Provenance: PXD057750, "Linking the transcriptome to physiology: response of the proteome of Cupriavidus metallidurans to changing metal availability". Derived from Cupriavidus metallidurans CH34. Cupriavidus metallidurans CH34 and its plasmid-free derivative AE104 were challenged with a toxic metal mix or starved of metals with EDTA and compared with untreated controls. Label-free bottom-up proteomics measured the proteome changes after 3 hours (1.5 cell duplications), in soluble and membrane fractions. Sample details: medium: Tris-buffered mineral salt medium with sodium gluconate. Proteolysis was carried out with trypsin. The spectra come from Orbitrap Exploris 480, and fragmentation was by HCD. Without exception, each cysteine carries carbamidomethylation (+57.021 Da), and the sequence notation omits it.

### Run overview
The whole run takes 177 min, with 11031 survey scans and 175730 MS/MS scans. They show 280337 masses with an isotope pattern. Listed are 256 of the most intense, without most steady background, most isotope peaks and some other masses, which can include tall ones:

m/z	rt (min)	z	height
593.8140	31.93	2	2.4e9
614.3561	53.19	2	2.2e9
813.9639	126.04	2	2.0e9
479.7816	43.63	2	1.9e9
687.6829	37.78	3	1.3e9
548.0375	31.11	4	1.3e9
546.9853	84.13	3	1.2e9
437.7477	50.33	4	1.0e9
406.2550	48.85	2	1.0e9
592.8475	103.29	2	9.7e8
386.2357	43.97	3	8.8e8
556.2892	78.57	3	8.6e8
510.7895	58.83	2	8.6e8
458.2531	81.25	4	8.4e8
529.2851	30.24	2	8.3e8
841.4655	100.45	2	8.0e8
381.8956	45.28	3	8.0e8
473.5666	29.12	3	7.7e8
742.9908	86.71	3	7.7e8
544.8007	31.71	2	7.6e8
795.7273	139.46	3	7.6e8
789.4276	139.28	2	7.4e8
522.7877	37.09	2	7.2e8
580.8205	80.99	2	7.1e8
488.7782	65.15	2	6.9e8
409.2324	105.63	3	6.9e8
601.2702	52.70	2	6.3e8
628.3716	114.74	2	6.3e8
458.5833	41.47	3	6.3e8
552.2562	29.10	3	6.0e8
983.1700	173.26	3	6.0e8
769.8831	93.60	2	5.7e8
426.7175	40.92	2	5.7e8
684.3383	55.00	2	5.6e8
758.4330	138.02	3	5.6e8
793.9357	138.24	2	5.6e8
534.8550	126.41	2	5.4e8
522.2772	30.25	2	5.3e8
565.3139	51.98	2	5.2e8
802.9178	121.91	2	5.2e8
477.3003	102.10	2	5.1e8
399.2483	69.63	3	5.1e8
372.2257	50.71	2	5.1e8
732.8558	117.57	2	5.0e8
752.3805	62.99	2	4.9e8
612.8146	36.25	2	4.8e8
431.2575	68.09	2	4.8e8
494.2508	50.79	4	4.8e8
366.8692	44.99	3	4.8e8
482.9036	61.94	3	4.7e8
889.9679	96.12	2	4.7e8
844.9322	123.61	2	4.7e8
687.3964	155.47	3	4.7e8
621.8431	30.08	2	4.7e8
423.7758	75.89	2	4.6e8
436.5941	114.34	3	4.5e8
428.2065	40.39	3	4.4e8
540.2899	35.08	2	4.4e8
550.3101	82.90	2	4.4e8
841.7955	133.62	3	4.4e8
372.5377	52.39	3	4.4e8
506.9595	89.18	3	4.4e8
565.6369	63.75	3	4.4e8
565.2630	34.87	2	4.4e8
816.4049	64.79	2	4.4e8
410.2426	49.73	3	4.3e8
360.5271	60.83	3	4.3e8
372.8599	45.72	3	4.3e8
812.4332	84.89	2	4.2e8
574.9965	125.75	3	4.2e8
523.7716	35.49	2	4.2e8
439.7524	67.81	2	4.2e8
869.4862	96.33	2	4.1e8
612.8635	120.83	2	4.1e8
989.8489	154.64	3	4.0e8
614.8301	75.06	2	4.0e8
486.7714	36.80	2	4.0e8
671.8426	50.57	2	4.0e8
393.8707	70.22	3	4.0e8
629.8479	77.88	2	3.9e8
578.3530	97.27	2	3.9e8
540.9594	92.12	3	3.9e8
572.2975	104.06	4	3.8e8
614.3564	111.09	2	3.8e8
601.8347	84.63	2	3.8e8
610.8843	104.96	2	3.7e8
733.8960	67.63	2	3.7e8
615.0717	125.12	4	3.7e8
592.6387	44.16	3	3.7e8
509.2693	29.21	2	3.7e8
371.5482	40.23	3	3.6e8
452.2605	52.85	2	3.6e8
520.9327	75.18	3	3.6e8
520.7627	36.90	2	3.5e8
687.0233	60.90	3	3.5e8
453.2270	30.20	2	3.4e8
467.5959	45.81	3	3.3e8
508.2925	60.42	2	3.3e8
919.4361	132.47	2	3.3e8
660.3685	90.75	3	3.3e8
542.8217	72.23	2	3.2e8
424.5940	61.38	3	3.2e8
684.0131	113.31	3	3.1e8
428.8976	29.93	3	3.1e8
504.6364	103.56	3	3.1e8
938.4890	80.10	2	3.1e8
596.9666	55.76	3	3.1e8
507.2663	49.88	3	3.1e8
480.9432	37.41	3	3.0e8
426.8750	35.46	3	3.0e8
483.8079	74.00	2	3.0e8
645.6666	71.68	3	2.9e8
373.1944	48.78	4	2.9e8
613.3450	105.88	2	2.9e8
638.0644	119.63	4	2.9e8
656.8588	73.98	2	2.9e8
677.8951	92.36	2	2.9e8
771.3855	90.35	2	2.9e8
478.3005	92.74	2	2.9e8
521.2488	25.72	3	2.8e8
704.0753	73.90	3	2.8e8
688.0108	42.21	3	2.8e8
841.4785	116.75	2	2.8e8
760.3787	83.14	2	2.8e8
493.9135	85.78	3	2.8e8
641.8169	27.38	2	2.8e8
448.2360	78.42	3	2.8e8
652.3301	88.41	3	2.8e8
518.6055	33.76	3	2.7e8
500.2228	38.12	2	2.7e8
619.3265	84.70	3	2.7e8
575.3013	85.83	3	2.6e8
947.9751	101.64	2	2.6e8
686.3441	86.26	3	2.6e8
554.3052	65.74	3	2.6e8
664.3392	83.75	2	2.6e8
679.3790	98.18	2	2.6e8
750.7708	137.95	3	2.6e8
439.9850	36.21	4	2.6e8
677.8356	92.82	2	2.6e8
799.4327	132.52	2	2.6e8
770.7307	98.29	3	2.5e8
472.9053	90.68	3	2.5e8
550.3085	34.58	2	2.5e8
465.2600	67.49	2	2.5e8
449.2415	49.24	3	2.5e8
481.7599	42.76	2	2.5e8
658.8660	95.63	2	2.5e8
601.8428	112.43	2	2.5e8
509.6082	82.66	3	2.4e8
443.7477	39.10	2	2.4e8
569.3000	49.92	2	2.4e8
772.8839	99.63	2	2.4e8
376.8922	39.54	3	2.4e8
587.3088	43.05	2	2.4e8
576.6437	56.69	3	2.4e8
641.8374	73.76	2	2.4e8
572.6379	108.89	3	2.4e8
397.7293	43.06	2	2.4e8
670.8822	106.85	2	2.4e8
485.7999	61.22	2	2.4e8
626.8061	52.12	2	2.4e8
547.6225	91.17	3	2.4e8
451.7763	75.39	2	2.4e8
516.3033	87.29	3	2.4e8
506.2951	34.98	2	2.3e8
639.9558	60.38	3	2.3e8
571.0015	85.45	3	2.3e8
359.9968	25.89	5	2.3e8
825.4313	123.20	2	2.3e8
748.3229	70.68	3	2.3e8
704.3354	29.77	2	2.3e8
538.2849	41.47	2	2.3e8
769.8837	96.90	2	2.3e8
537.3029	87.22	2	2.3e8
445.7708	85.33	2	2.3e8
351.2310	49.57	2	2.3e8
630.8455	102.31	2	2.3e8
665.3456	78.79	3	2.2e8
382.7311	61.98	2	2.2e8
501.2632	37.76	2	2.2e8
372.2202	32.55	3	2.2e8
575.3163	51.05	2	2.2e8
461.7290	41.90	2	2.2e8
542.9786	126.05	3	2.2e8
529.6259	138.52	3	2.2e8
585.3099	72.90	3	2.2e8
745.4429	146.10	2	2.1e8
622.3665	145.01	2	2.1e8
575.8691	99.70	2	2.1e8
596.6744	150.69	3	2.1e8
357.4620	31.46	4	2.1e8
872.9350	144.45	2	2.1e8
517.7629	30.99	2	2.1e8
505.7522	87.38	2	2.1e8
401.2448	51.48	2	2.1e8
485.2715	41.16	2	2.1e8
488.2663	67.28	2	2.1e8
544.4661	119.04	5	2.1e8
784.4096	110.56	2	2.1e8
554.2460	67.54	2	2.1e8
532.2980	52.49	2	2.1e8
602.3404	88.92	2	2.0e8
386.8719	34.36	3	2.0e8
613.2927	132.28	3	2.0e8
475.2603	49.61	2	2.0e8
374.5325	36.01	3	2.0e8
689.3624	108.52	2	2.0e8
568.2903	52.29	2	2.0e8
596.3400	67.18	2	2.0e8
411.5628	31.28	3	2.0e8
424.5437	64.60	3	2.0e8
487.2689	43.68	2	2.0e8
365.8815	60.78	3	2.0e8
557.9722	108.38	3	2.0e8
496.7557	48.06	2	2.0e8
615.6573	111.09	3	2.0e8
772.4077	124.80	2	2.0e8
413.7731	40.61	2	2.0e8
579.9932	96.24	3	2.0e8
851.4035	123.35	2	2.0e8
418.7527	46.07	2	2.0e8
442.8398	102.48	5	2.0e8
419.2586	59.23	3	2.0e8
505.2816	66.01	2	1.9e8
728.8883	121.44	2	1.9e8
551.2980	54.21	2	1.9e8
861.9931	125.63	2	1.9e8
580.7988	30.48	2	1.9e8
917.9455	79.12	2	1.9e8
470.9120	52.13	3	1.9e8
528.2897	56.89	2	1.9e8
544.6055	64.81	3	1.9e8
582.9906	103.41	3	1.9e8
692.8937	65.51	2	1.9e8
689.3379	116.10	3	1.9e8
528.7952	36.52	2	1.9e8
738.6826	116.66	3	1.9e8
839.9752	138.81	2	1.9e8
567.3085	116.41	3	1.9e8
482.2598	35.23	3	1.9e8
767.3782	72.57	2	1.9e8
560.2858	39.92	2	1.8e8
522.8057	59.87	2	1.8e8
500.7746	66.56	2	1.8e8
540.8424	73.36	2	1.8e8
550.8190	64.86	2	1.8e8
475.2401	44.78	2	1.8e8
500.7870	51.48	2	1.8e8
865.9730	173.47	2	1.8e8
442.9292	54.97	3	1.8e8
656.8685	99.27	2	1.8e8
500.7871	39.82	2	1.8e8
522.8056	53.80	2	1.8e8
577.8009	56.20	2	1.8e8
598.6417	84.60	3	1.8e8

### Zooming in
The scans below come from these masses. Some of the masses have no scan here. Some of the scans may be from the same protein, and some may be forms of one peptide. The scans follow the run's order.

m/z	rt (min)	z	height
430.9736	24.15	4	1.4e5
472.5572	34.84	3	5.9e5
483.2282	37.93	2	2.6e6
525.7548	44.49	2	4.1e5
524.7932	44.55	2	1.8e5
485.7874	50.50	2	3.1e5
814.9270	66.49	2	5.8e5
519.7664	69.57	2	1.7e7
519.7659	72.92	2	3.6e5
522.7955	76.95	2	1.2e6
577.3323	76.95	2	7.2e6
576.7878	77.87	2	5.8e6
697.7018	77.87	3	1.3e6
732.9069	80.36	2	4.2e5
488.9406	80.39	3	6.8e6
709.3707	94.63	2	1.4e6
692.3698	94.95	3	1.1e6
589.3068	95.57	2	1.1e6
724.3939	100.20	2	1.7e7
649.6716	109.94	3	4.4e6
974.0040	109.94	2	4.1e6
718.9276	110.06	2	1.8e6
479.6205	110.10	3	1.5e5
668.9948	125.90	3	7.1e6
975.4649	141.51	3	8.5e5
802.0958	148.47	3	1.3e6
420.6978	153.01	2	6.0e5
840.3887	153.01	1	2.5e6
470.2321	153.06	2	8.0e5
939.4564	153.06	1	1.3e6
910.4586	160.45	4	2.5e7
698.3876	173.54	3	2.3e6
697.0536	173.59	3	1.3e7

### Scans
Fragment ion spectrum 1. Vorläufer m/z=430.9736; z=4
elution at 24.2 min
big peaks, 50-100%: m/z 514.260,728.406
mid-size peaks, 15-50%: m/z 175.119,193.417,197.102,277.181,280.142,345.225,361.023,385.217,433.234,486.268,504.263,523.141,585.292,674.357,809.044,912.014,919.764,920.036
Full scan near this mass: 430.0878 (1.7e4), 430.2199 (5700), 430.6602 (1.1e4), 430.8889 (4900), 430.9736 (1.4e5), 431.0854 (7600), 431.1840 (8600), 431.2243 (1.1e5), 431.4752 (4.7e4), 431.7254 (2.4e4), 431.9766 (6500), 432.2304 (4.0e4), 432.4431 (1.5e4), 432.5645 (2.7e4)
Suggested sequence: IRDEAEAAHPQSAVAR
How sure: 99%
From: 6-phosphogluconolactonase (pgl, Q1LB17)
Peak assignments:
y1: 175.119
int(AAH): 280.142
y3: 345.225
b3: 385.217
y8^2+: 433.234
y5-17: 486.268
y10^2+: 504.263
b4: 514.260
b5: 585.292
y7: 728.406

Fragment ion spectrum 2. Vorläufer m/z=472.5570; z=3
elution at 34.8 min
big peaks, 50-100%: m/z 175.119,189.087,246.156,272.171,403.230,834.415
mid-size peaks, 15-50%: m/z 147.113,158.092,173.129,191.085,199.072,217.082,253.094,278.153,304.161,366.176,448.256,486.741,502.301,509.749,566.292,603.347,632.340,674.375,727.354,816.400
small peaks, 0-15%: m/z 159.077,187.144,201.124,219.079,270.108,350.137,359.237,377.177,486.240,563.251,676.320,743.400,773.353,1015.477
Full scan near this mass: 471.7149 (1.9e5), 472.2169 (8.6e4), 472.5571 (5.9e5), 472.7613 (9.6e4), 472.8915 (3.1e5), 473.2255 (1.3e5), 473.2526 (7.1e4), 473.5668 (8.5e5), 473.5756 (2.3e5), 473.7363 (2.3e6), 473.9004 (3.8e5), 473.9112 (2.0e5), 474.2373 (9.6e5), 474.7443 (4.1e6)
Suggested sequence: DTLDHCATVVER
How sure: 99%
From: Tyrosine ammonia-lyase (Rmet_0231, Q1LRV9)
Peak assignments:
y1-17: 158.092
int(TV-28): 173.129
y1: 175.119
a2: 189.087
b2-18: 199.072
int(TV): 201.124
b2: 217.082
int(DH): 253.094
y2: 304.161
int(LDH): 366.176
y3: 403.230
y8^2+: 486.240
y4: 502.301
y5: 603.347
y7-18: 816.400
y7: 834.415

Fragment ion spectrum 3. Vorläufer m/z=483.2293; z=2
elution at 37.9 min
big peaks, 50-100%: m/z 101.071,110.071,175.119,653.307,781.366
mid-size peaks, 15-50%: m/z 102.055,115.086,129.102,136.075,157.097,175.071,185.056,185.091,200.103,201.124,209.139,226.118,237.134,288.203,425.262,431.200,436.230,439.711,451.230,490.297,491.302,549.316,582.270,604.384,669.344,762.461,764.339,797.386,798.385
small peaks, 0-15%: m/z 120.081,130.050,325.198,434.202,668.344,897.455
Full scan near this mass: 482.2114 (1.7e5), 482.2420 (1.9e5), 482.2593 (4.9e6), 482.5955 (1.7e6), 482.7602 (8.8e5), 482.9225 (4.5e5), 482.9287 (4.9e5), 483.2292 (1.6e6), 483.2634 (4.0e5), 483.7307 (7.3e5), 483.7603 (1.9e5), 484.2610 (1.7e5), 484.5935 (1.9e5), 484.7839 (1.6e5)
Suggested sequence: SPQAMFER
How sure: 99%
From: 6-phosphogluconolactonase (pgl, Q1LB17)
Peak assignments:
imm(Q): 101.071
imm(E): 102.055
imm(F): 120.081
a2: 157.097
y1: 175.119
b2: 185.091
y7-17^2+: 431.200
y3-17: 434.202
y7^2+: 439.711
y3: 451.230
y4: 582.270
y5: 653.307
y6-17: 764.339
y6: 781.366
Further peaks fit a co-eluting peptide: HVAQLVEENHLR/3 at m/z 482.26, with b2 237.134, y2 288.203, y3 425.262, b4 436.230, b5 549.316, y5 668.344, y6 797.386

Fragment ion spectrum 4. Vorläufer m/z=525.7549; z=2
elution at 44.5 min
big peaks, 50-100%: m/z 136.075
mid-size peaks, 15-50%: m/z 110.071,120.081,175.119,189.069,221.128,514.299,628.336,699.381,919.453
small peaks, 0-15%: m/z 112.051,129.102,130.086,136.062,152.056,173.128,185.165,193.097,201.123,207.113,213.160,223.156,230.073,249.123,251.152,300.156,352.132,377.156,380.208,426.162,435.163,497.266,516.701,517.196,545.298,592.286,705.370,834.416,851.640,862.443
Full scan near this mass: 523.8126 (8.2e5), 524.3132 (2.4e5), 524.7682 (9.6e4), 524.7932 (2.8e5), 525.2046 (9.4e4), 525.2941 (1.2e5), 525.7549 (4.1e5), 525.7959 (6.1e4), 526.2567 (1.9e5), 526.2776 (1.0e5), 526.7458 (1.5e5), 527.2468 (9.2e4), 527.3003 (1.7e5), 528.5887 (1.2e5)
Suggested sequence: MGYANPIER
How sure: 99%
From: Tryptophan synthase alpha chain (trpA, Q1LKI4)
Peak assignments:
imm(Y): 136.075
y1: 175.119
b2: 189.069
b3: 352.132
y4-17: 497.266
y4: 514.299
y5: 628.336
y6: 699.381
y7: 862.443
y8: 919.453

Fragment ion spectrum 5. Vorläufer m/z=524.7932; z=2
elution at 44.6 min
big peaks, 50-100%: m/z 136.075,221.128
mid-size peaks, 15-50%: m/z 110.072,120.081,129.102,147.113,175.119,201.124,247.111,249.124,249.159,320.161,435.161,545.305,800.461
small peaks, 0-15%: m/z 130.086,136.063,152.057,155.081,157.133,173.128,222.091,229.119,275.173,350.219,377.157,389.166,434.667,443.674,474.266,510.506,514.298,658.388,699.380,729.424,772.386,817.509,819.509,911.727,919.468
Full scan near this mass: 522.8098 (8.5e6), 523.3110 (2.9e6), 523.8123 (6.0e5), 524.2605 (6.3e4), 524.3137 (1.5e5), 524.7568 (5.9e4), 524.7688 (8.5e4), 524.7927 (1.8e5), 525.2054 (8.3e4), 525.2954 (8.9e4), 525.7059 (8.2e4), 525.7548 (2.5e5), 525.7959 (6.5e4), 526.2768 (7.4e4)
Suggested sequence: TFAALAAQQK
How sure: 99%
From: Tryptophan synthase alpha chain (trpA, Q1LKI4)
Peak assignments:
imm(F): 120.081
y1-18: 129.102
y1-17: 130.086
y1: 147.113
a2: 221.128
b2: 249.124
y2: 275.173
b3: 320.161
y4: 474.266
y5: 545.305
y6: 658.388
y7: 729.424
y8: 800.461

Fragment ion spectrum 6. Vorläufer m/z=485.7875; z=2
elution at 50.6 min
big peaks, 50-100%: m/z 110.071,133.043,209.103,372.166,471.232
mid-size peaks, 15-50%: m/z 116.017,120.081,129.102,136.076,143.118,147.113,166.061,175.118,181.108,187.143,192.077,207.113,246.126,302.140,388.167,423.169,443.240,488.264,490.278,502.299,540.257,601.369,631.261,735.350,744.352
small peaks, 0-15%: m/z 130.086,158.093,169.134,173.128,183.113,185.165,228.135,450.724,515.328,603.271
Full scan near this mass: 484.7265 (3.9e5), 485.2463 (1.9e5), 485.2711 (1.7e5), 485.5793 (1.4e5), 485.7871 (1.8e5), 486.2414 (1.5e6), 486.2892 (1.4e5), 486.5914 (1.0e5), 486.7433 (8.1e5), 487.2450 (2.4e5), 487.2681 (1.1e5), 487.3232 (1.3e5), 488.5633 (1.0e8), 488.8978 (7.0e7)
Suggested sequence: QGALVEVVR
How sure: 65%
Not ruled out: something else 35%
From: Tyrosine ammonia-lyase (Rmet_0231, Q1LRV9), if the peptide is right
Peak assignments:
a2: 158.093
y1: 175.118
y4: 502.299
y5: 601.369

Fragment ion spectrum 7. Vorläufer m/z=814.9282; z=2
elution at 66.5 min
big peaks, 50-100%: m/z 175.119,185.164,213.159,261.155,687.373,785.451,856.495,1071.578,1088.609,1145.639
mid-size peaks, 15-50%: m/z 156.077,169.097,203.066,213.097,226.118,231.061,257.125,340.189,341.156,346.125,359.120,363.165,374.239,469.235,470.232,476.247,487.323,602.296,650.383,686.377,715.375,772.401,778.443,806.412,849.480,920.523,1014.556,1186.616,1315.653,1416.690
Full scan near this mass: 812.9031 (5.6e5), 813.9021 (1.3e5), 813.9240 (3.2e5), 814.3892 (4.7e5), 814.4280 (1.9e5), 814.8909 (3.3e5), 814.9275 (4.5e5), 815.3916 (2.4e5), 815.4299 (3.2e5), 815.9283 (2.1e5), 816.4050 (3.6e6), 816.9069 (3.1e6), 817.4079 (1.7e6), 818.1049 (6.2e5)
Suggested sequence: VLTEDGGTAPTAEVLR
How sure: 99%
From: Tyrosine ammonia-lyase (Rmet_0231, Q1LRV9)
Peak assignments:
y1: 175.119
a2: 185.164
b2: 213.159
int(TED): 346.125
int(EDGG): 359.120
y7: 785.451
prec-17^2+: 806.412
y8: 856.495
y10: 1014.556
y11: 1071.578
y12: 1186.616
y13: 1315.653
y14: 1416.690

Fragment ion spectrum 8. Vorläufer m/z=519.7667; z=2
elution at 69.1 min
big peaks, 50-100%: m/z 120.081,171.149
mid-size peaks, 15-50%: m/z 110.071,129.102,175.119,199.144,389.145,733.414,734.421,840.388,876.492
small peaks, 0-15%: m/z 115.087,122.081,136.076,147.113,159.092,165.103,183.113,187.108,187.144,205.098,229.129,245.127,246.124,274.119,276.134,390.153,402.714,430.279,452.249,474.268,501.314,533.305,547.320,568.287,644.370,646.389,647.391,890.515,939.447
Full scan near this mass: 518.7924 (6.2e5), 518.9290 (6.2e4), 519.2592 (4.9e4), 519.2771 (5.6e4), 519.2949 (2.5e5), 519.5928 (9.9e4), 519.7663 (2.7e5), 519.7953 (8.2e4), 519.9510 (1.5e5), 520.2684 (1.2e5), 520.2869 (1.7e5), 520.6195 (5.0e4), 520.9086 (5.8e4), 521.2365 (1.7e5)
Suggested sequence: VVSWDFASK
How sure: 75%
Not ruled out: something else 25%
From: Superoxide dismutase (sodB, Q1LR01), if the peptide is right
Peak assignments:
imm(F): 120.081
y1-18: 129.102
y1: 147.113
imm(W): 159.092
a2: 171.149
b2: 199.144
int(SWD): 389.145
y4: 452.249
y7: 840.388

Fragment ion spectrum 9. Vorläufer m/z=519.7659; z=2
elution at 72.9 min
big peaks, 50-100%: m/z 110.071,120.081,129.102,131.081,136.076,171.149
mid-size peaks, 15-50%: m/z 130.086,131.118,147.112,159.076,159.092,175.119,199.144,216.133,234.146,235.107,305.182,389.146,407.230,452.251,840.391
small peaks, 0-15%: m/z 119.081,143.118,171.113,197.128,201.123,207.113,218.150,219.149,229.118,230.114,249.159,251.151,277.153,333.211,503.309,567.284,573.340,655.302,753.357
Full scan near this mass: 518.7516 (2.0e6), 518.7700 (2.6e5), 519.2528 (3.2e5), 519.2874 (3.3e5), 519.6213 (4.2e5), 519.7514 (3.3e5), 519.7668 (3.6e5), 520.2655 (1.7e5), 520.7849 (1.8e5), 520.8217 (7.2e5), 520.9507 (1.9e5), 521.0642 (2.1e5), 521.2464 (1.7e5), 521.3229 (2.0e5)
Suggested sequence: VVSWDFASK
How sure: 99%
From: Superoxide dismutase (sodB, Q1LR01)
Peak assignments:
imm(F): 120.081
y1-18: 129.102
y1-17: 130.086
int(AS-28): 131.081
y1: 147.112
int(AS): 159.076
imm(W): 159.092
a2: 171.149
b2: 199.144
y2-18: 216.133
y2: 234.146
y3: 305.182
int(SWD): 389.146
y4: 452.251
y5: 567.284
y6: 753.357
y7: 840.391

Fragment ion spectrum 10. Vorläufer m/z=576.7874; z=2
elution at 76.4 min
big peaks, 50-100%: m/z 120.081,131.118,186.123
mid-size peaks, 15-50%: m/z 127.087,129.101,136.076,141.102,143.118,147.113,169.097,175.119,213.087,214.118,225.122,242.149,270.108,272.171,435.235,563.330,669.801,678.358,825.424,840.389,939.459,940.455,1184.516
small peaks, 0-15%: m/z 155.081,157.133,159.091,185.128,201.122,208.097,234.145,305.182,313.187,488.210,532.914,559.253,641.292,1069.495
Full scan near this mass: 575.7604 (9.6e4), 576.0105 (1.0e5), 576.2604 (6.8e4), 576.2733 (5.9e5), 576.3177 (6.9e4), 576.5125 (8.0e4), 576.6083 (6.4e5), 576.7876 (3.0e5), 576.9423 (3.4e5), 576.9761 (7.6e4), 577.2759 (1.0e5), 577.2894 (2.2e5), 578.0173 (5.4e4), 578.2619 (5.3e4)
Against scan 9, the neutral mass is about 114.04 Da heavier. The peaks in common include that scan's y1, y2, y3 and y7. Shifted by that mass: that scan's b2 to 313.187 (b3 here).
Suggested sequence: NVVSWDFASK
How sure: 99%
From: Superoxide dismutase (sodB, Q1LR01)
Peak assignments:
imm(F): 120.081
y1-18: 129.101
y1: 147.113
imm(W): 159.091
a2: 186.123
b2: 214.118
y2: 234.145
y3: 305.182
b3: 313.187
int(VSWD): 488.210
y7: 840.389
y8: 939.459

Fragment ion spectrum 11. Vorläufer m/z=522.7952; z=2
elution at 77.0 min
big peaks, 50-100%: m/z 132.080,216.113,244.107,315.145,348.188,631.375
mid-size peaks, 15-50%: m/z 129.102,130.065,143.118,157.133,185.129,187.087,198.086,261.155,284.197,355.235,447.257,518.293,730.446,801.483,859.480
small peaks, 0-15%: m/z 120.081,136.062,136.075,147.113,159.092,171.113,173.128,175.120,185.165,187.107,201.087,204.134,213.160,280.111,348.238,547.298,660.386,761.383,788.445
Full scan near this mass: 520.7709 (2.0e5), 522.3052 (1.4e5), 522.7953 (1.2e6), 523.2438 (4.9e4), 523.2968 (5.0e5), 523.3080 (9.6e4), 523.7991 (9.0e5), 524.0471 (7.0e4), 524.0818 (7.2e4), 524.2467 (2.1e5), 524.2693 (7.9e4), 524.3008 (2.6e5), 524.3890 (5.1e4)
Suggested sequence: GWAVLAVSGGK
How sure: 99%
From: 6-phosphogluconolactonase (pgl, Q1LB17)
Peak assignments:
y1-18: 129.102
int(AV-28): 143.118
y1: 147.113
imm(W): 159.092
int(AV): 171.113
int(VL-28): 185.165
y2-17: 187.107
y2: 204.134
int(VL): 213.160
a2: 216.113
b2: 244.107
y3: 261.155
int(AVL): 284.197
b3: 315.145
y4: 348.188
int(AVLA): 355.235
y5: 447.257
y6: 518.293
y7: 631.375
y8: 730.446
y9: 801.483
Further peaks fit a co-eluting peptide: ALAQLQLMR/2 at m/z 522.31, with y1 175.120, b2 185.129, y4 547.298, y5 660.386, y6 788.445, y7 859.480

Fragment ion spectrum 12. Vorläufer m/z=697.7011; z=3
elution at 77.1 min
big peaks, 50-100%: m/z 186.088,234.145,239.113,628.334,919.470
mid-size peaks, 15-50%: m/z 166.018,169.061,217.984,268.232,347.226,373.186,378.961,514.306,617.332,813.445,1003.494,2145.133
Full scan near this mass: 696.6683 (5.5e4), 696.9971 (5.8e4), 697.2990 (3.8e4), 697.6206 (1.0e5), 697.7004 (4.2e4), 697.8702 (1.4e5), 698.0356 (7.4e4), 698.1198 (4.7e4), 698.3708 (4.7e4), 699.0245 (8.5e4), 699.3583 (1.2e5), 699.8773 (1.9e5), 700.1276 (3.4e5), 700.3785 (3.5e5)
Relative to scan 4, the neutral mass is about 1040.59 Da heavier. The peaks in common include that scan's y4, y5 and y8.
Suggested sequence: KTNATTPVVLM[+15.9949]GYANPIER
How sure: 90%
From: Tryptophan synthase alpha chain (trpA, Q1LKI4)
Peak assignments:
y4: 514.306
b6: 617.332
y5: 628.334
b8: 813.445
y8: 919.470

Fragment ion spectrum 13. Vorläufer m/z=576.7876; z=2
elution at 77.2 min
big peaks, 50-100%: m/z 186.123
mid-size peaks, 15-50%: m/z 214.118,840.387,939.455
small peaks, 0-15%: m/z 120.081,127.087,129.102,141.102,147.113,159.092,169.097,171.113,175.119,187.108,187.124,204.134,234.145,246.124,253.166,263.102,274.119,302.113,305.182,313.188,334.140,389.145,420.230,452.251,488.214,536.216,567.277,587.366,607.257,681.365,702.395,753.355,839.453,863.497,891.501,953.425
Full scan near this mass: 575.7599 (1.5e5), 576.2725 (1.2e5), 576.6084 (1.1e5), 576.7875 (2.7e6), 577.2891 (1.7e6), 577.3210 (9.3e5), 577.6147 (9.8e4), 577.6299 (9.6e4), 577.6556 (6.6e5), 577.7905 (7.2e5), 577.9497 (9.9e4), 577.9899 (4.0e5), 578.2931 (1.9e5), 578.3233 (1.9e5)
The same precursor as scan 10. The peaks in common include scan 10's b2, b3, y1, y2, y3, y7 and y8.
Suggested sequence: NVVSWDFASK
How sure: 99%
From: Superoxide dismutase (sodB, Q1LR01)
Peak assignments:
imm(F): 120.081
y1-18: 129.102
y1: 147.113
imm(W): 159.092
int(VS-18): 169.097
a2: 186.123
int(VS): 187.108
b2: 214.118
y2: 234.145
int(SW-28): 246.124
int(DF): 263.102
int(SW): 274.119
int(WD): 302.113
y3: 305.182
b3: 313.188
int(DFA): 334.140
int(SWD): 389.145
y4: 452.251
int(VSWD): 488.214
int(SWDF): 536.216
y5: 567.277
y6: 753.355
y7: 840.387
y8: 939.455

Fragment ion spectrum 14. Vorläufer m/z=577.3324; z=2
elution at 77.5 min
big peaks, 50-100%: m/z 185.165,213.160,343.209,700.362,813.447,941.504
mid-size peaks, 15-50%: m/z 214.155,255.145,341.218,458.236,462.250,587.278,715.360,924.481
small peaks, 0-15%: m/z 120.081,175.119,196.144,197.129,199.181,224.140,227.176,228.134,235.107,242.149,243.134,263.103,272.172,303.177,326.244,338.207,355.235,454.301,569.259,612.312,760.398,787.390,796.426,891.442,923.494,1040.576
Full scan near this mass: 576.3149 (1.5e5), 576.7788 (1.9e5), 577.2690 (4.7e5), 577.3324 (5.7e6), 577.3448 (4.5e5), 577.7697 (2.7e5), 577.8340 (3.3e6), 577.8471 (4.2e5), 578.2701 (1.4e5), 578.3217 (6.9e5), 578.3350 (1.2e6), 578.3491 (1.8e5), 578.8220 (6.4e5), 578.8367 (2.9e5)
Suggested sequence: LVQLLEDAPR
How sure: 99%
From: Tryptophan synthase alpha chain (trpA, Q1LKI4)
Peak assignments:
y1: 175.119
a2: 185.165
int(LL-28): 199.181
b2: 213.160
int(QL-28): 214.155
int(LL): 227.176
int(VQ): 228.134
int(QL): 242.149
int(LE): 243.134
y2-17: 255.145
y2: 272.172
b3: 341.218
y3: 343.209
int(QLL): 355.235
b4: 454.301
y4: 458.236
y8-18^2+: 462.250
y5: 587.278
y6: 700.362
y7-17: 796.426
y7: 813.447
y8-18: 923.494
y8-17: 924.481
y8: 941.504
y9: 1040.576

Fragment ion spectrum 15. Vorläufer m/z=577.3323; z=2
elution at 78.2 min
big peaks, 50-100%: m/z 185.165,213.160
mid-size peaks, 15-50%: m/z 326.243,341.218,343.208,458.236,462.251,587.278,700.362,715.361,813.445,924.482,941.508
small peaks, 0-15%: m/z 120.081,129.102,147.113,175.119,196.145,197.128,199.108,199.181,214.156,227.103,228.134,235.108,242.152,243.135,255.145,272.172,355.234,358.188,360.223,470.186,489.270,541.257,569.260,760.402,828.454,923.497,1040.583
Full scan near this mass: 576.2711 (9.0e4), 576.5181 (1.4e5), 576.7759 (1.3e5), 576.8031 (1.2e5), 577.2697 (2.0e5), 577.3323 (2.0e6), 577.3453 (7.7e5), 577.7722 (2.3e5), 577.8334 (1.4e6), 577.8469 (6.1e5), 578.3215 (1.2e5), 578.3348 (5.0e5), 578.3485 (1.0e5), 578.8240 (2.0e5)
Same precursor as scan 14. Recurring here: that scan's y2, y3, y4, y5, y6, y7, y8 and y9.
Suggested sequence: LVQLLEDAPR
How sure: 99%
From: Tryptophan synthase alpha chain (trpA, Q1LKI4)
Peak assignments:
y1: 175.119
a2: 185.165
b2: 213.160
int(QL-28): 214.156
int(VQ): 228.134
int(QL): 242.152
int(LE): 243.135
y2-17: 255.145
y2: 272.172
b3: 341.218
y3: 343.208
int(QLL): 355.234
y4: 458.236
y8-18^2+: 462.251
y5: 587.278
y6: 700.362
y7: 813.445
y8-18: 923.497
y8-17: 924.482
y8: 941.508
y9: 1040.583
Further peaks fit a co-eluting peptide: LVLIPEENVK/2 at m/z 577.35, with y1 147.113, b3 326.243, y3 360.223, y4 489.270, y6 715.361

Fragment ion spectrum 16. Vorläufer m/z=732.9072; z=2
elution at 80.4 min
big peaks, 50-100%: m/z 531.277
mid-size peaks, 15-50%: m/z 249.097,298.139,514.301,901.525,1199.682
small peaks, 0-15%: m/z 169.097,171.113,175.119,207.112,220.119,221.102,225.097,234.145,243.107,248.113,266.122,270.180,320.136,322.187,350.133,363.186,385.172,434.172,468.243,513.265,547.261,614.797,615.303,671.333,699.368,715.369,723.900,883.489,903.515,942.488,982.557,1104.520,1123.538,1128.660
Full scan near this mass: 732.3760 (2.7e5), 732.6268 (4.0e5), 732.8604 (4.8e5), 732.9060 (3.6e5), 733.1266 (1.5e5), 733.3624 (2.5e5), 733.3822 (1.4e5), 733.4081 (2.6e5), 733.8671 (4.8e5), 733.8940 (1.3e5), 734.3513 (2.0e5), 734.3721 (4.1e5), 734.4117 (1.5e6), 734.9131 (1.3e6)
Suggested sequence: QHANLPVGVGFGIR
How sure: 90%
From: Tryptophan synthase alpha chain (trpA, Q1LKI4)
Peak assignments:
y1: 175.119
b2-18: 248.113
b2-17: 249.097
b2: 266.122
b3-17: 320.136
b4-17: 434.172
b5-17: 547.261
prec-18^2+: 723.900
y9: 901.525
y11: 1128.660
y12: 1199.682

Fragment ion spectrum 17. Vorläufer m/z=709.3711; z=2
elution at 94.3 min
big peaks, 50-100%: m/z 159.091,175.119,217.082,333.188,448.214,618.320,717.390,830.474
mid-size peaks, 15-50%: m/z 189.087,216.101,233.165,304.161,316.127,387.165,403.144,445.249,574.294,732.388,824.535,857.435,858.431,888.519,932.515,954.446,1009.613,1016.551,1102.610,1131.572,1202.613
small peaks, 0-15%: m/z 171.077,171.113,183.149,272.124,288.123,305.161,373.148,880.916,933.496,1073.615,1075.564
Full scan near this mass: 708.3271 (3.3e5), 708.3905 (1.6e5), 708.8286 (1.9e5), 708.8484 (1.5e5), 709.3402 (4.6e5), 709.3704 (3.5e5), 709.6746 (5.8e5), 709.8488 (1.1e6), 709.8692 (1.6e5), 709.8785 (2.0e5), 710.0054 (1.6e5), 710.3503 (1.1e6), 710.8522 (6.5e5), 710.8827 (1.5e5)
Suggested sequence: WEAVTVTLVDER
How sure: 99%
From: 6-phosphogluconolactonase (pgl, Q1LB17)
Peak assignments:
imm(W): 159.091
y1: 175.119
y2: 304.161
b2: 316.127
b3: 387.165
y6: 732.388
y10: 1102.610

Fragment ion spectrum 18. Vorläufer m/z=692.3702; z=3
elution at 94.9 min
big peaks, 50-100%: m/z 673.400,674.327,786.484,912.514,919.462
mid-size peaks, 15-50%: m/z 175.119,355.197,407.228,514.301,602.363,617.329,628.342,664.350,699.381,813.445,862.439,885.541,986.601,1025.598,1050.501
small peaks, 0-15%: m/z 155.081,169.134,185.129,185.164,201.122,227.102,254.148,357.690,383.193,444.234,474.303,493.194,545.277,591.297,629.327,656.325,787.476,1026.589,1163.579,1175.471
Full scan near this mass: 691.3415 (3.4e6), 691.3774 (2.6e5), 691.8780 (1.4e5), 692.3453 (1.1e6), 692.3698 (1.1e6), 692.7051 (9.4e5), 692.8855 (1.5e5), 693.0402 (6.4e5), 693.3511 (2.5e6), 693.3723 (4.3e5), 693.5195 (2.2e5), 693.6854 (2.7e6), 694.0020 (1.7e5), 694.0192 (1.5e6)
Compared with scan 12, the neutral mass is about 15.99 Da lighter. The peaks in common include that scan's b6, b8, y4, y5 and y8.
Suggested sequence: KTNATTPVVLMGYANPIER
How sure: 99%
From: Tryptophan synthase alpha chain (trpA, Q1LKI4)
Peak assignments:
y1: 175.119
b7^2+: 357.690
b8^2+: 407.228
y4: 514.301
b6: 617.329
y5: 628.342
y6: 699.381
b8: 813.445
y7: 862.439
b9: 912.514
y8: 919.462
b10: 1025.598
y9: 1050.501
y10: 1163.579
Further peaks fit a co-eluting peptide: TSDNAGDGTTTATVLAQSIVR/3 at m/z 693.35, with y4 474.303, y5 602.363, y6 673.400, y7 786.484, y9 986.601

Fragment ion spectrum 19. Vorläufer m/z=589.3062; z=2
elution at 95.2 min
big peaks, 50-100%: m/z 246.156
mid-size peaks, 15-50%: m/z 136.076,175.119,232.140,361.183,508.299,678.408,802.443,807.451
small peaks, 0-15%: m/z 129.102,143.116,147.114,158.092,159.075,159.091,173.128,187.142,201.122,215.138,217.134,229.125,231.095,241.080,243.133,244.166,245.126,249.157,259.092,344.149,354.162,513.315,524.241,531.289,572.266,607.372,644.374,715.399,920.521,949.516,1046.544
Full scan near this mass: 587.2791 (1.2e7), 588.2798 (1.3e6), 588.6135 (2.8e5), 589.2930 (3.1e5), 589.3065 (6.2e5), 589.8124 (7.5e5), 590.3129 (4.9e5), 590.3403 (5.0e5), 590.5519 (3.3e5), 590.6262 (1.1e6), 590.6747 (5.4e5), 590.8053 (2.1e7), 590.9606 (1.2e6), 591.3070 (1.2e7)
Suggested sequence: MPFSALALDGR
How sure: 99%
From: Methyltransferase-like protein (Rmet_2207, Q1LL90)
Peak assignments:
y1-17: 158.092
y1: 175.119
y2: 232.140
y5: 531.289
y6: 644.374
y8: 802.443
y9: 949.516

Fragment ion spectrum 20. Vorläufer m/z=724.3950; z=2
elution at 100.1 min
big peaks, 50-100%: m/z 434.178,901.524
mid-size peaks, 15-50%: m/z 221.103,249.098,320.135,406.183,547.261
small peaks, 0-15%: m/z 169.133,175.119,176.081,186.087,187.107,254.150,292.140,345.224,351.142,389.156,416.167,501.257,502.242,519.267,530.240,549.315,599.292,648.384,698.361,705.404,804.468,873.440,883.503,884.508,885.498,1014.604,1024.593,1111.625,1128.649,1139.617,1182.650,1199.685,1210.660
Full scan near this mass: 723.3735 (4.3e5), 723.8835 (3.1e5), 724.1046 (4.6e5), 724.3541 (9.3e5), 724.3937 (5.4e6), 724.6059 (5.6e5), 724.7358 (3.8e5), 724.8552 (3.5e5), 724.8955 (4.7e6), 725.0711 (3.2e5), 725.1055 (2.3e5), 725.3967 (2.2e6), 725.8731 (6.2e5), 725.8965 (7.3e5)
Compared with scan 16, the neutral mass is about 17.02 Da lighter. The peaks in common include scan 16's y1, y9, y11 and y12. Shifted by that mass: that scan's b2 to 249.098.
Suggested sequence: [-17.0265]-QHANLPVGVGFGIR
How sure: 99%
From: Tryptophan synthase alpha chain (trpA, Q1LKI4)
Peak assignments:
y1: 175.119
int(AN): 186.087
a2: 221.103
b2: 249.098
int(PVG): 254.150
a3: 292.140
b3: 320.135
y3: 345.224
a4: 406.183
b4-18: 416.167
b4: 434.178
a5: 519.267
b5-17: 530.240
b5: 547.261
y5: 549.315
y6: 648.384
y7: 705.404
y8: 804.468
y9: 901.524
y10: 1014.604
y11-17: 1111.625
y11: 1128.649
y12: 1199.685

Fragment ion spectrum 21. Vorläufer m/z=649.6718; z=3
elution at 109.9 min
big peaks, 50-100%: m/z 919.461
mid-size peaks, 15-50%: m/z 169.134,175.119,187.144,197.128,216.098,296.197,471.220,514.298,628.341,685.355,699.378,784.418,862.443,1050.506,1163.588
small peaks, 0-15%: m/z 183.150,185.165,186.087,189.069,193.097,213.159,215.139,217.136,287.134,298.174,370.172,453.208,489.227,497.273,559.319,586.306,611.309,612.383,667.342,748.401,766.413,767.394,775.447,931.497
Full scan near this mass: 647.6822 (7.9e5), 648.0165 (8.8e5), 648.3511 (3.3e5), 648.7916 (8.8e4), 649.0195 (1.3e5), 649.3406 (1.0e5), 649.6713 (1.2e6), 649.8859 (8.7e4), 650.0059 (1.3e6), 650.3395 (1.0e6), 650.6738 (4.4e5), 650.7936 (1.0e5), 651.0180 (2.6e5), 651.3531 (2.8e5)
Relative to scan 18, the neutral mass is about 128.10 Da lighter. Shared peaks include scan 18's y1, y4, y5, y6, y7, y8, y9 and y10. Shifted by that mass: scan 18's b6 to 489.227 (b5 here), b8 to 685.355 (b7 here), b9 to 784.418 (b8 here).
Suggested sequence: TNATTPVVLMGYANPIER
How sure: 99%
From: Tryptophan synthase alpha chain (trpA, Q1LKI4)
Peak assignments:
int(PV-28): 169.134
y1: 175.119
int(VL-28): 185.165
int(NA): 186.087
int(MG): 189.069
int(PV): 197.128
int(VL): 213.159
b2: 216.098
b3: 287.134
int(PVV): 296.197
int(TPV): 298.174
b4-18: 370.172
b5-18: 471.220
b5: 489.227
y4-17: 497.273
y4: 514.298
y5-17: 611.309
y5: 628.341
b7-18: 667.342
b7: 685.355
y6: 699.378
b8-18: 766.413
b8-17: 767.394
b8: 784.418
y7: 862.443
y8: 919.461
y9: 1050.506
y10: 1163.588

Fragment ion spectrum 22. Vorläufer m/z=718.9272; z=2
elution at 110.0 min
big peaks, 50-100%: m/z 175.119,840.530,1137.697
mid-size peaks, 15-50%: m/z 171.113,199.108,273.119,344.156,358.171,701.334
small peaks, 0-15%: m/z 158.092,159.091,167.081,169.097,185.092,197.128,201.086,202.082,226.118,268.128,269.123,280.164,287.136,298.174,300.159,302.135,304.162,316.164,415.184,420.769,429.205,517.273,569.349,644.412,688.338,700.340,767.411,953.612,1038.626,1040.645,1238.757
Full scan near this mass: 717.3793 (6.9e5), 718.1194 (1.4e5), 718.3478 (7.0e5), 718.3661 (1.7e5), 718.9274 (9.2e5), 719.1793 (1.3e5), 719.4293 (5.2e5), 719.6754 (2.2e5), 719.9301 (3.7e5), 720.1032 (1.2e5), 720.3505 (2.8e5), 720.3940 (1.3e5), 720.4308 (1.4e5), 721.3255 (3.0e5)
Suggested sequence: TPTPSLPVSVVLAR
How sure: 99%
From: 6-phosphogluconolactonase (pgl, Q1LB17)
Peak assignments:
y1-17: 158.092
int(PS-18): 167.081
a2: 171.113
y1: 175.119
int(PS): 185.092
int(PV): 197.128
b2: 199.108
int(PSL-18): 280.164
int(PSL): 298.174
b3: 300.159
y8^2+: 420.769
y11^2+: 569.349
y6: 644.412
y8: 840.530
y9: 953.612
y10: 1040.645
y11: 1137.697
y12: 1238.757

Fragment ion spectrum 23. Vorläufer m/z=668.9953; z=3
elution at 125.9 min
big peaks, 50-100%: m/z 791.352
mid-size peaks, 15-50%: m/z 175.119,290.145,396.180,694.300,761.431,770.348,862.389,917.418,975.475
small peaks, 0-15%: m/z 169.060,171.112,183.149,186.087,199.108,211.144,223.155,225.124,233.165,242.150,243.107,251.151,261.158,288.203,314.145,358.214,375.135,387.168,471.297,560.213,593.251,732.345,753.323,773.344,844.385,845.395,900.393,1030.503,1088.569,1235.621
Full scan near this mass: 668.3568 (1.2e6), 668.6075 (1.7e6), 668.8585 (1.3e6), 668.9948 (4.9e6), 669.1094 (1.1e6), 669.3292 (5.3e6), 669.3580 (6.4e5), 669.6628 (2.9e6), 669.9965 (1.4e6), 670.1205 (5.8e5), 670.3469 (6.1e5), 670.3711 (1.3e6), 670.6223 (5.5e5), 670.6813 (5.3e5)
Suggested sequence: ANQMDPIFLLAPTSTDDR
How sure: 99%
From: Tryptophan synthase alpha chain (trpA, Q1LKI4)
Peak assignments:
b2-17: 169.060
int(PT-28): 171.112
y1: 175.119
int(PI-28): 183.149
b2: 186.087
int(PT): 199.108
int(PI): 211.144
int(IF-28): 233.165
int(NQ): 243.107
int(IF): 261.158
y2: 290.145
b3: 314.145
int(PIF): 358.214
int(QMD): 375.135
y7^2+: 396.180
int(PIFL): 471.297
b5: 560.213
y5: 593.251
y6: 694.300
b7-17: 753.323
b7: 770.348
y7-18: 773.344
y7: 791.352
y8-18: 844.385
y8: 862.389
b8-17: 900.393
b8: 917.418
y9: 975.475
b9: 1030.503
y11: 1235.621

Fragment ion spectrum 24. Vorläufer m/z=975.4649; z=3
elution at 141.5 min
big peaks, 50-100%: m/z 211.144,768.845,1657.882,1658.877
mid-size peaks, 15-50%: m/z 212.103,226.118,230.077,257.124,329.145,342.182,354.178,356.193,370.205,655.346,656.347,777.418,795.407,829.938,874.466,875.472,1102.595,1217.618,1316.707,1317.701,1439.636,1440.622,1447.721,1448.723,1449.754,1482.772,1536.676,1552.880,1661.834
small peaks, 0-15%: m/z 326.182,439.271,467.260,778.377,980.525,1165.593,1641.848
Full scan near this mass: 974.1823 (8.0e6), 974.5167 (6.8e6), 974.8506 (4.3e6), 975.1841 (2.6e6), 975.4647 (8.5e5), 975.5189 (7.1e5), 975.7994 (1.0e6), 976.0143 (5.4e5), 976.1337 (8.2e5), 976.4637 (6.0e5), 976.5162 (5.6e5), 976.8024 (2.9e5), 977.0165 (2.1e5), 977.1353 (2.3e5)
Suggested sequence: AASAAGVDGVLVVDYPPEECESFAALMR
How sure: 60%
Not ruled out: something else 40%
From: Tryptophan synthase alpha chain (trpA, Q1LKI4), if the peptide is right
Peak assignments:
b3-18: 212.103
b5-18: 354.178
y13^2+: 768.845
y7-18: 777.418
y7-17: 778.377
y7: 795.407
y12: 1439.636
y13: 1536.676

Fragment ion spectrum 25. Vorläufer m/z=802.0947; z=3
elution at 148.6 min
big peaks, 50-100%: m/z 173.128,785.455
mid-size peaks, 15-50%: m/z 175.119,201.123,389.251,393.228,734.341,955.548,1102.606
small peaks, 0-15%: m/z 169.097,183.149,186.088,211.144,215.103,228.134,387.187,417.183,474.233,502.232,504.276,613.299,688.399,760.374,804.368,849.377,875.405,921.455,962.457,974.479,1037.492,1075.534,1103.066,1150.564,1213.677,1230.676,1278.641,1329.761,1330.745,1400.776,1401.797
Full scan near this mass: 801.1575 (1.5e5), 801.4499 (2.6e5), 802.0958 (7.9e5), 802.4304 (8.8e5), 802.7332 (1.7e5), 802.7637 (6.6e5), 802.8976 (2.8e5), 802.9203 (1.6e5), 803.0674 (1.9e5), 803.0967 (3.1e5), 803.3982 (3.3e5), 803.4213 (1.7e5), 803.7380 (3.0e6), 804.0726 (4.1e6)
Suggested sequence: TVADIFGYHAVQFGLPAIDTLR
How sure: 99%
From: Methyltransferase-like protein (Rmet_2207, Q1LL90)
Peak assignments:
int(PA): 169.097
a2: 173.128
y1: 175.119
int(LP-28): 183.149
b2: 201.123
int(LP): 211.144
int(VQ): 228.134
b4: 387.187
y3: 389.251
y7^2+: 393.228
y4: 504.276
y6: 688.399
y7: 785.455
y9: 955.548
b10: 1075.534
y10: 1102.606
y11-17: 1213.677
y11: 1230.676
y12: 1329.761
y13: 1400.776

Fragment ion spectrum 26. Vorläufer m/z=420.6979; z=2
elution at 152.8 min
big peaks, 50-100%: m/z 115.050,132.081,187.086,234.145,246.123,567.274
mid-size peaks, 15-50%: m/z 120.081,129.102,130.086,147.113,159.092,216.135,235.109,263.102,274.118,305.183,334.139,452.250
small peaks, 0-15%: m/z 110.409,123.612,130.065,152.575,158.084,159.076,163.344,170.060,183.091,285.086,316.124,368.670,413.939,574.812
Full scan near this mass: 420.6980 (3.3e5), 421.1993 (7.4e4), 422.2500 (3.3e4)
Relative to scan 9, this peptide measures about 198.14 Da lighter. The peaks in common include that scan's y1, y2, y3, y4 and y5.
Suggested sequence: SWDFASK
How sure: 99%
From: Superoxide dismutase (sodB, Q1LR01)
Peak assignments:
imm(F): 120.081
y1-18: 129.102
y1-17: 130.086
y1: 147.113
int(AS): 159.076
imm(W): 159.092
y2-18: 216.135
y2: 234.145
int(DF-28): 235.109
a2: 246.123
int(DF): 263.102
b2: 274.118
y3: 305.183
int(DFA): 334.139
y6-17^2+: 368.670
y4: 452.250
y5: 567.274

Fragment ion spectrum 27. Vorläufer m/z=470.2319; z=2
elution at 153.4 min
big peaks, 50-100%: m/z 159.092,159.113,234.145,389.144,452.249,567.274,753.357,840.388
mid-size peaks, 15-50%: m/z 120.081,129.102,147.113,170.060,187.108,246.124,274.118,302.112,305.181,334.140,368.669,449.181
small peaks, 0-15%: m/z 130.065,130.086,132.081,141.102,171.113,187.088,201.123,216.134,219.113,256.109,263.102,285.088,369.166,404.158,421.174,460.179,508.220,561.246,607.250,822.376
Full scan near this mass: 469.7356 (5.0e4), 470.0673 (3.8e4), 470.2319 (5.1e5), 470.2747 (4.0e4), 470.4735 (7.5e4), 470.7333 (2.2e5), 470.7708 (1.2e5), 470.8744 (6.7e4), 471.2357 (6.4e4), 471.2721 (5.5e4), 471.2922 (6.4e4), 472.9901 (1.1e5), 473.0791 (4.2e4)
Compared with scan 9, this peptide measures about 99.07 Da lighter. Shared peaks include scan 9's y1, y2, y3, y4, y5, y6 and y7.
Suggested sequence: VSWDFASK
How sure: 99%
From: Superoxide dismutase (sodB, Q1LR01)
Peak assignments:
imm(F): 120.081
y1-18: 129.102
y1-17: 130.086
y1: 147.113
imm(W): 159.092
a2: 159.113
b2: 187.108
y2-18: 216.134
int(FA): 219.113
y2: 234.145
int(SW-28): 246.124
int(SW-18): 256.109
int(DF): 263.102
int(SW): 274.118
int(WD): 302.112
y3: 305.181
int(DFA): 334.140
y6-17^2+: 368.669
int(SWD): 389.144
int(DFAS): 421.174
int(WDF): 449.181
y4: 452.249
y5: 567.274
y6: 753.357
y7-18: 822.376
y7: 840.388

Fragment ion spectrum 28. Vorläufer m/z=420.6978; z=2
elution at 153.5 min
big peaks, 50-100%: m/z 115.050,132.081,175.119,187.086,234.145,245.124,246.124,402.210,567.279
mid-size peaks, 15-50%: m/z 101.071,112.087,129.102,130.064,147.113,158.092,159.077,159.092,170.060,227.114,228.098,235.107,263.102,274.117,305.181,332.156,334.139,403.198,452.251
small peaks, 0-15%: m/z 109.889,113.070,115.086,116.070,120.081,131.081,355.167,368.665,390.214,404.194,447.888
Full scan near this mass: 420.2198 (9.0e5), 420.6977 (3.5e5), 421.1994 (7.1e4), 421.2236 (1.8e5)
Same precursor as scan 26. The peaks in common include scan 26's b2, y1, y2, y3, y4 and y5.
Suggested sequence: SWDFASK
How sure: 99%
From: Superoxide dismutase (sodB, Q1LR01)
Peak assignments:
imm(F): 120.081
y1-18: 129.102
y1: 147.113
imm(W): 159.092
y2: 234.145
a2: 246.124
b2: 274.117
y3: 305.181
int(DFA): 334.139
y6-17^2+: 368.665
y4: 452.251
y5: 567.279

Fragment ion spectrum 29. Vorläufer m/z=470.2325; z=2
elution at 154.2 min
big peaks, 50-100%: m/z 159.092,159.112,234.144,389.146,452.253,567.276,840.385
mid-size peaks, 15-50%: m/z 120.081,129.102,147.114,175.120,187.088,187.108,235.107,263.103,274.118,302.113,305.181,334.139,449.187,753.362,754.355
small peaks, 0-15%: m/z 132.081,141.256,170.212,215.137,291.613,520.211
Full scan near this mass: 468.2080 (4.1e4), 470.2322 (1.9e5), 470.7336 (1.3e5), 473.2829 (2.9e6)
Same precursor as scan 27. Shared peaks include that scan's b2, y1, y2, y3, y4, y5, y6 and y7.
Suggested sequence: VSWDFASK
How sure: 99%
From: Superoxide dismutase (sodB, Q1LR01)
Peak assignments:
imm(F): 120.081
y1-18: 129.102
y1: 147.114
imm(W): 159.092
a2: 159.112
b2: 187.108
y2: 234.144
int(DF-28): 235.107
int(DF): 263.103
int(SW): 274.118
int(WD): 302.113
y3: 305.181
int(DFA): 334.139
int(SWD): 389.146
y4: 452.253
y5: 567.276
y6: 753.362
y7: 840.385

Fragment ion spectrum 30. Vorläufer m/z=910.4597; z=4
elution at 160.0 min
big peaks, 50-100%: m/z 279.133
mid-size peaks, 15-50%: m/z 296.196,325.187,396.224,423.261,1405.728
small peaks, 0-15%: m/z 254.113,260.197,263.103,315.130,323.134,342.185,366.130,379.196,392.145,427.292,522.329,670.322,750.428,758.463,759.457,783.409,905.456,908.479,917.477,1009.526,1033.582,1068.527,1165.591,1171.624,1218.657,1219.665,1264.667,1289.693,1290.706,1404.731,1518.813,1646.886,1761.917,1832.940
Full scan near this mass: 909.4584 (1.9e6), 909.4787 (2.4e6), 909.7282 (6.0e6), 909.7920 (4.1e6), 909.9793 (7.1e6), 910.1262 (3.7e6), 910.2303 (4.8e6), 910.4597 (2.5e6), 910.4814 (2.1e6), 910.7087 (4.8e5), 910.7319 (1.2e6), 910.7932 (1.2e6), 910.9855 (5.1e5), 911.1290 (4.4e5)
Suggested sequence: FDELPFDTQSIDLVTLPHVLEFSEDPHEVLR isolated at M+1
How sure: 60%
Not ruled out: something else 40%
From: Methyltransferase-like protein (Rmet_2207, Q1LL90), if the peptide is right
Peak assignments:
b2: 263.103
b3: 392.145
y11-18^2+: 670.322
y6: 750.428
y17^2+: 1009.526
y22-17^2+: 1264.667

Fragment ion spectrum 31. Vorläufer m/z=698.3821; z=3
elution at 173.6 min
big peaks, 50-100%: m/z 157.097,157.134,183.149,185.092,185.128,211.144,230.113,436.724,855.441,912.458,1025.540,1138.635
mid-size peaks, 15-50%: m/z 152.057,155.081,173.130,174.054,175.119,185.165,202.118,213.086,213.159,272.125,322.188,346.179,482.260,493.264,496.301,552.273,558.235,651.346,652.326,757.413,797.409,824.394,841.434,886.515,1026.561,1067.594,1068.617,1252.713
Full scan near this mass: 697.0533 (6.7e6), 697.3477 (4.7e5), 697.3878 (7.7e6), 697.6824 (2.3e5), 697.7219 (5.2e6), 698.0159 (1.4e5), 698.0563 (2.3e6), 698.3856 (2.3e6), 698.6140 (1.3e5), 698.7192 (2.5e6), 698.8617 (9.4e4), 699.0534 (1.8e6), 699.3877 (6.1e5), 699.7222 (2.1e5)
Suggested sequence: ALAQGVSLTQVLAW[+3.9949]VTEFR
How sure: 40%
Not ruled out: something else 60%
From: Tryptophan synthase alpha chain (trpA, Q1LKI4), if the peptide is right
Peak assignments:
a2: 157.134
y1: 175.119
b2: 185.128
y2: 322.188
y4: 552.273
y5: 651.346
y6-17: 824.394
y7: 912.458
y8: 1025.540

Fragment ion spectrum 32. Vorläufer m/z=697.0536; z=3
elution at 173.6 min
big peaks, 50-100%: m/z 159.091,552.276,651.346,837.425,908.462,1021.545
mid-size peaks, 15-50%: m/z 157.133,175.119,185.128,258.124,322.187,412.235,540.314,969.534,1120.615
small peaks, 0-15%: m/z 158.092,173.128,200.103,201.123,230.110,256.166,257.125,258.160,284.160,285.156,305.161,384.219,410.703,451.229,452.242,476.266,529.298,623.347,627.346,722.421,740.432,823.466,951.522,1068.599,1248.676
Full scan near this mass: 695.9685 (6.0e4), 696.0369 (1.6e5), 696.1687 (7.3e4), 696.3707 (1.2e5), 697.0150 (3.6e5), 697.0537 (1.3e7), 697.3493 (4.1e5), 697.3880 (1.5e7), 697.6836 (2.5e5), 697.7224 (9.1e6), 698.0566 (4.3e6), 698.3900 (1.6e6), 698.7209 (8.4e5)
Suggested sequence: ALAQGVSLTQVLAWVTEFR
How sure: 99%
From: Tryptophan synthase alpha chain (trpA, Q1LKI4)
Peak assignments:
a2: 157.133
y1-17: 158.092
imm(W): 159.091
int(SL-28): 173.128
y1: 175.119
b2: 185.128
int(AQ): 200.103
int(SL): 201.123
b3: 256.166
int(AQG): 257.125
int(AW): 258.124
int(QGV): 285.156
y2-17: 305.161
y2: 322.187
b4: 384.219
y6-17^2+: 410.703
y3: 451.229
b6: 540.314
y4: 552.276
b7: 627.346
y5: 651.346
b8-18: 722.421
b8: 740.432
b9-18: 823.466
y6: 837.425
y7: 908.462
b10-18: 951.522
b10: 969.534
y8: 1021.545
b11: 1068.599
y9: 1120.615
y10: 1248.676

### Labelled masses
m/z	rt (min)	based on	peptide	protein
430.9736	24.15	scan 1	IRDEAEAAHPQSAVAR	pgl
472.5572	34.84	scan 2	DTLDHCATVVER	Rmet_0231
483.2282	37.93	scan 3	SPQAMFER	pgl
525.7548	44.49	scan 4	MGYANPIER	trpA
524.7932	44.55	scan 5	TFAALAAQQK	trpA
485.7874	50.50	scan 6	QGALVEVVR (uncertain)	Rmet_0231, if the peptide is right
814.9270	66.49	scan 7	VLTEDGGTAPTAEVLR	Rmet_0231
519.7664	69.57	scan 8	VVSWDFASK (uncertain)	sodB, if the peptide is right
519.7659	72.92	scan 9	VVSWDFASK	sodB
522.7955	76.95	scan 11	GWAVLAVSGGK	pgl
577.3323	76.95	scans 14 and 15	LVQLLEDAPR	trpA
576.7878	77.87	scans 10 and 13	NVVSWDFASK	sodB
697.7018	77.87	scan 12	KTNATTPVVLM[+15.9949]GYANPIER	trpA
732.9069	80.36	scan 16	QHANLPVGVGFGIR	trpA
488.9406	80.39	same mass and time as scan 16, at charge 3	QHANLPVGVGFGIR	trpA
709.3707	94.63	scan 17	WEAVTVTLVDER	pgl
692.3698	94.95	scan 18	KTNATTPVVLMGYANPIER	trpA
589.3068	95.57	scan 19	MPFSALALDGR	Methyltransferase-like protein (Q1LL90)
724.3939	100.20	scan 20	[-17.0265]-QHANLPVGVGFGIR	trpA
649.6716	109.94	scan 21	TNATTPVVLMGYANPIER	trpA
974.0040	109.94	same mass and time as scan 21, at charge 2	TNATTPVVLMGYANPIER	trpA
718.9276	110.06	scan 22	TPTPSLPVSVVLAR	pgl
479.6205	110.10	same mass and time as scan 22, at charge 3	TPTPSLPVSVVLAR	pgl
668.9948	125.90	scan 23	ANQMDPIFLLAPTSTDDR	trpA
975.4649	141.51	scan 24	AASAAGVDGVLVVDYPPEECESFAALMR (uncertain)	trpA, if the peptide is right
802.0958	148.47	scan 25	TVADIFGYHAVQFGLPAIDTLR	Methyltransferase-like protein (Q1LL90)
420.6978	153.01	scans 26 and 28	SWDFASK	sodB
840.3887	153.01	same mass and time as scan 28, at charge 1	SWDFASK	sodB
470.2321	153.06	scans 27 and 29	VSWDFASK	sodB
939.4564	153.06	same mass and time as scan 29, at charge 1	VSWDFASK	sodB
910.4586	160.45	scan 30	FDELPFDTQSIDLVTLPHVLEFSEDPHEVLR isolated at M+1 (uncertain)	Methyltransferase-like protein (Q1LL90), if the peptide is right
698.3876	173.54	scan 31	ALAQGVSLTQVLAW[+3.9949]VTEFR (only a guess)	trpA, if the peptide is right
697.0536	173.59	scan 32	ALAQGVSLTQVLAWVTEFR	trpA

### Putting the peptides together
- Scans 1, 3, 11, 17 and 22: 5 peptides of 6-phosphogluconolactonase (pgl, Q1LB17). These scans cover residues 32-50, 58-69, 101-116 and 203-216 of its 226 residues.
- Scans 2 and 7: 2 peptides of Tyrosine ammonia-lyase (Rmet_0231, Q1LRV9). These scans cover residues 166-181 and 316-327 of its 533 residues. Scan 6 may belong here too.
- Scans 4, 5, 12, 14, 15, 16, 18, 20, 21, 23 and 32: 8 peptides of Tryptophan synthase alpha chain (trpA, Q1LKI4). These scans cover residues 7-16, 71-108, 145-162, 202-215 and 236-245 of its 265 residues. Scans 24 and 31 may belong here too.
- Scans 9, 10, 13, 26, 27, 28 and 29: 4 peptides of Superoxide dismutase (sodB, Q1LR01). These scans cover residues 180-189 of its 192 residues. Scan 8 may belong here too.
- Scans 19 and 25: 2 peptides of Methyltransferase-like protein (Rmet_2207, Q1LL90). These scans cover residues 32-53 and 57-67 of its 264 residues. Scan 30 may belong here too.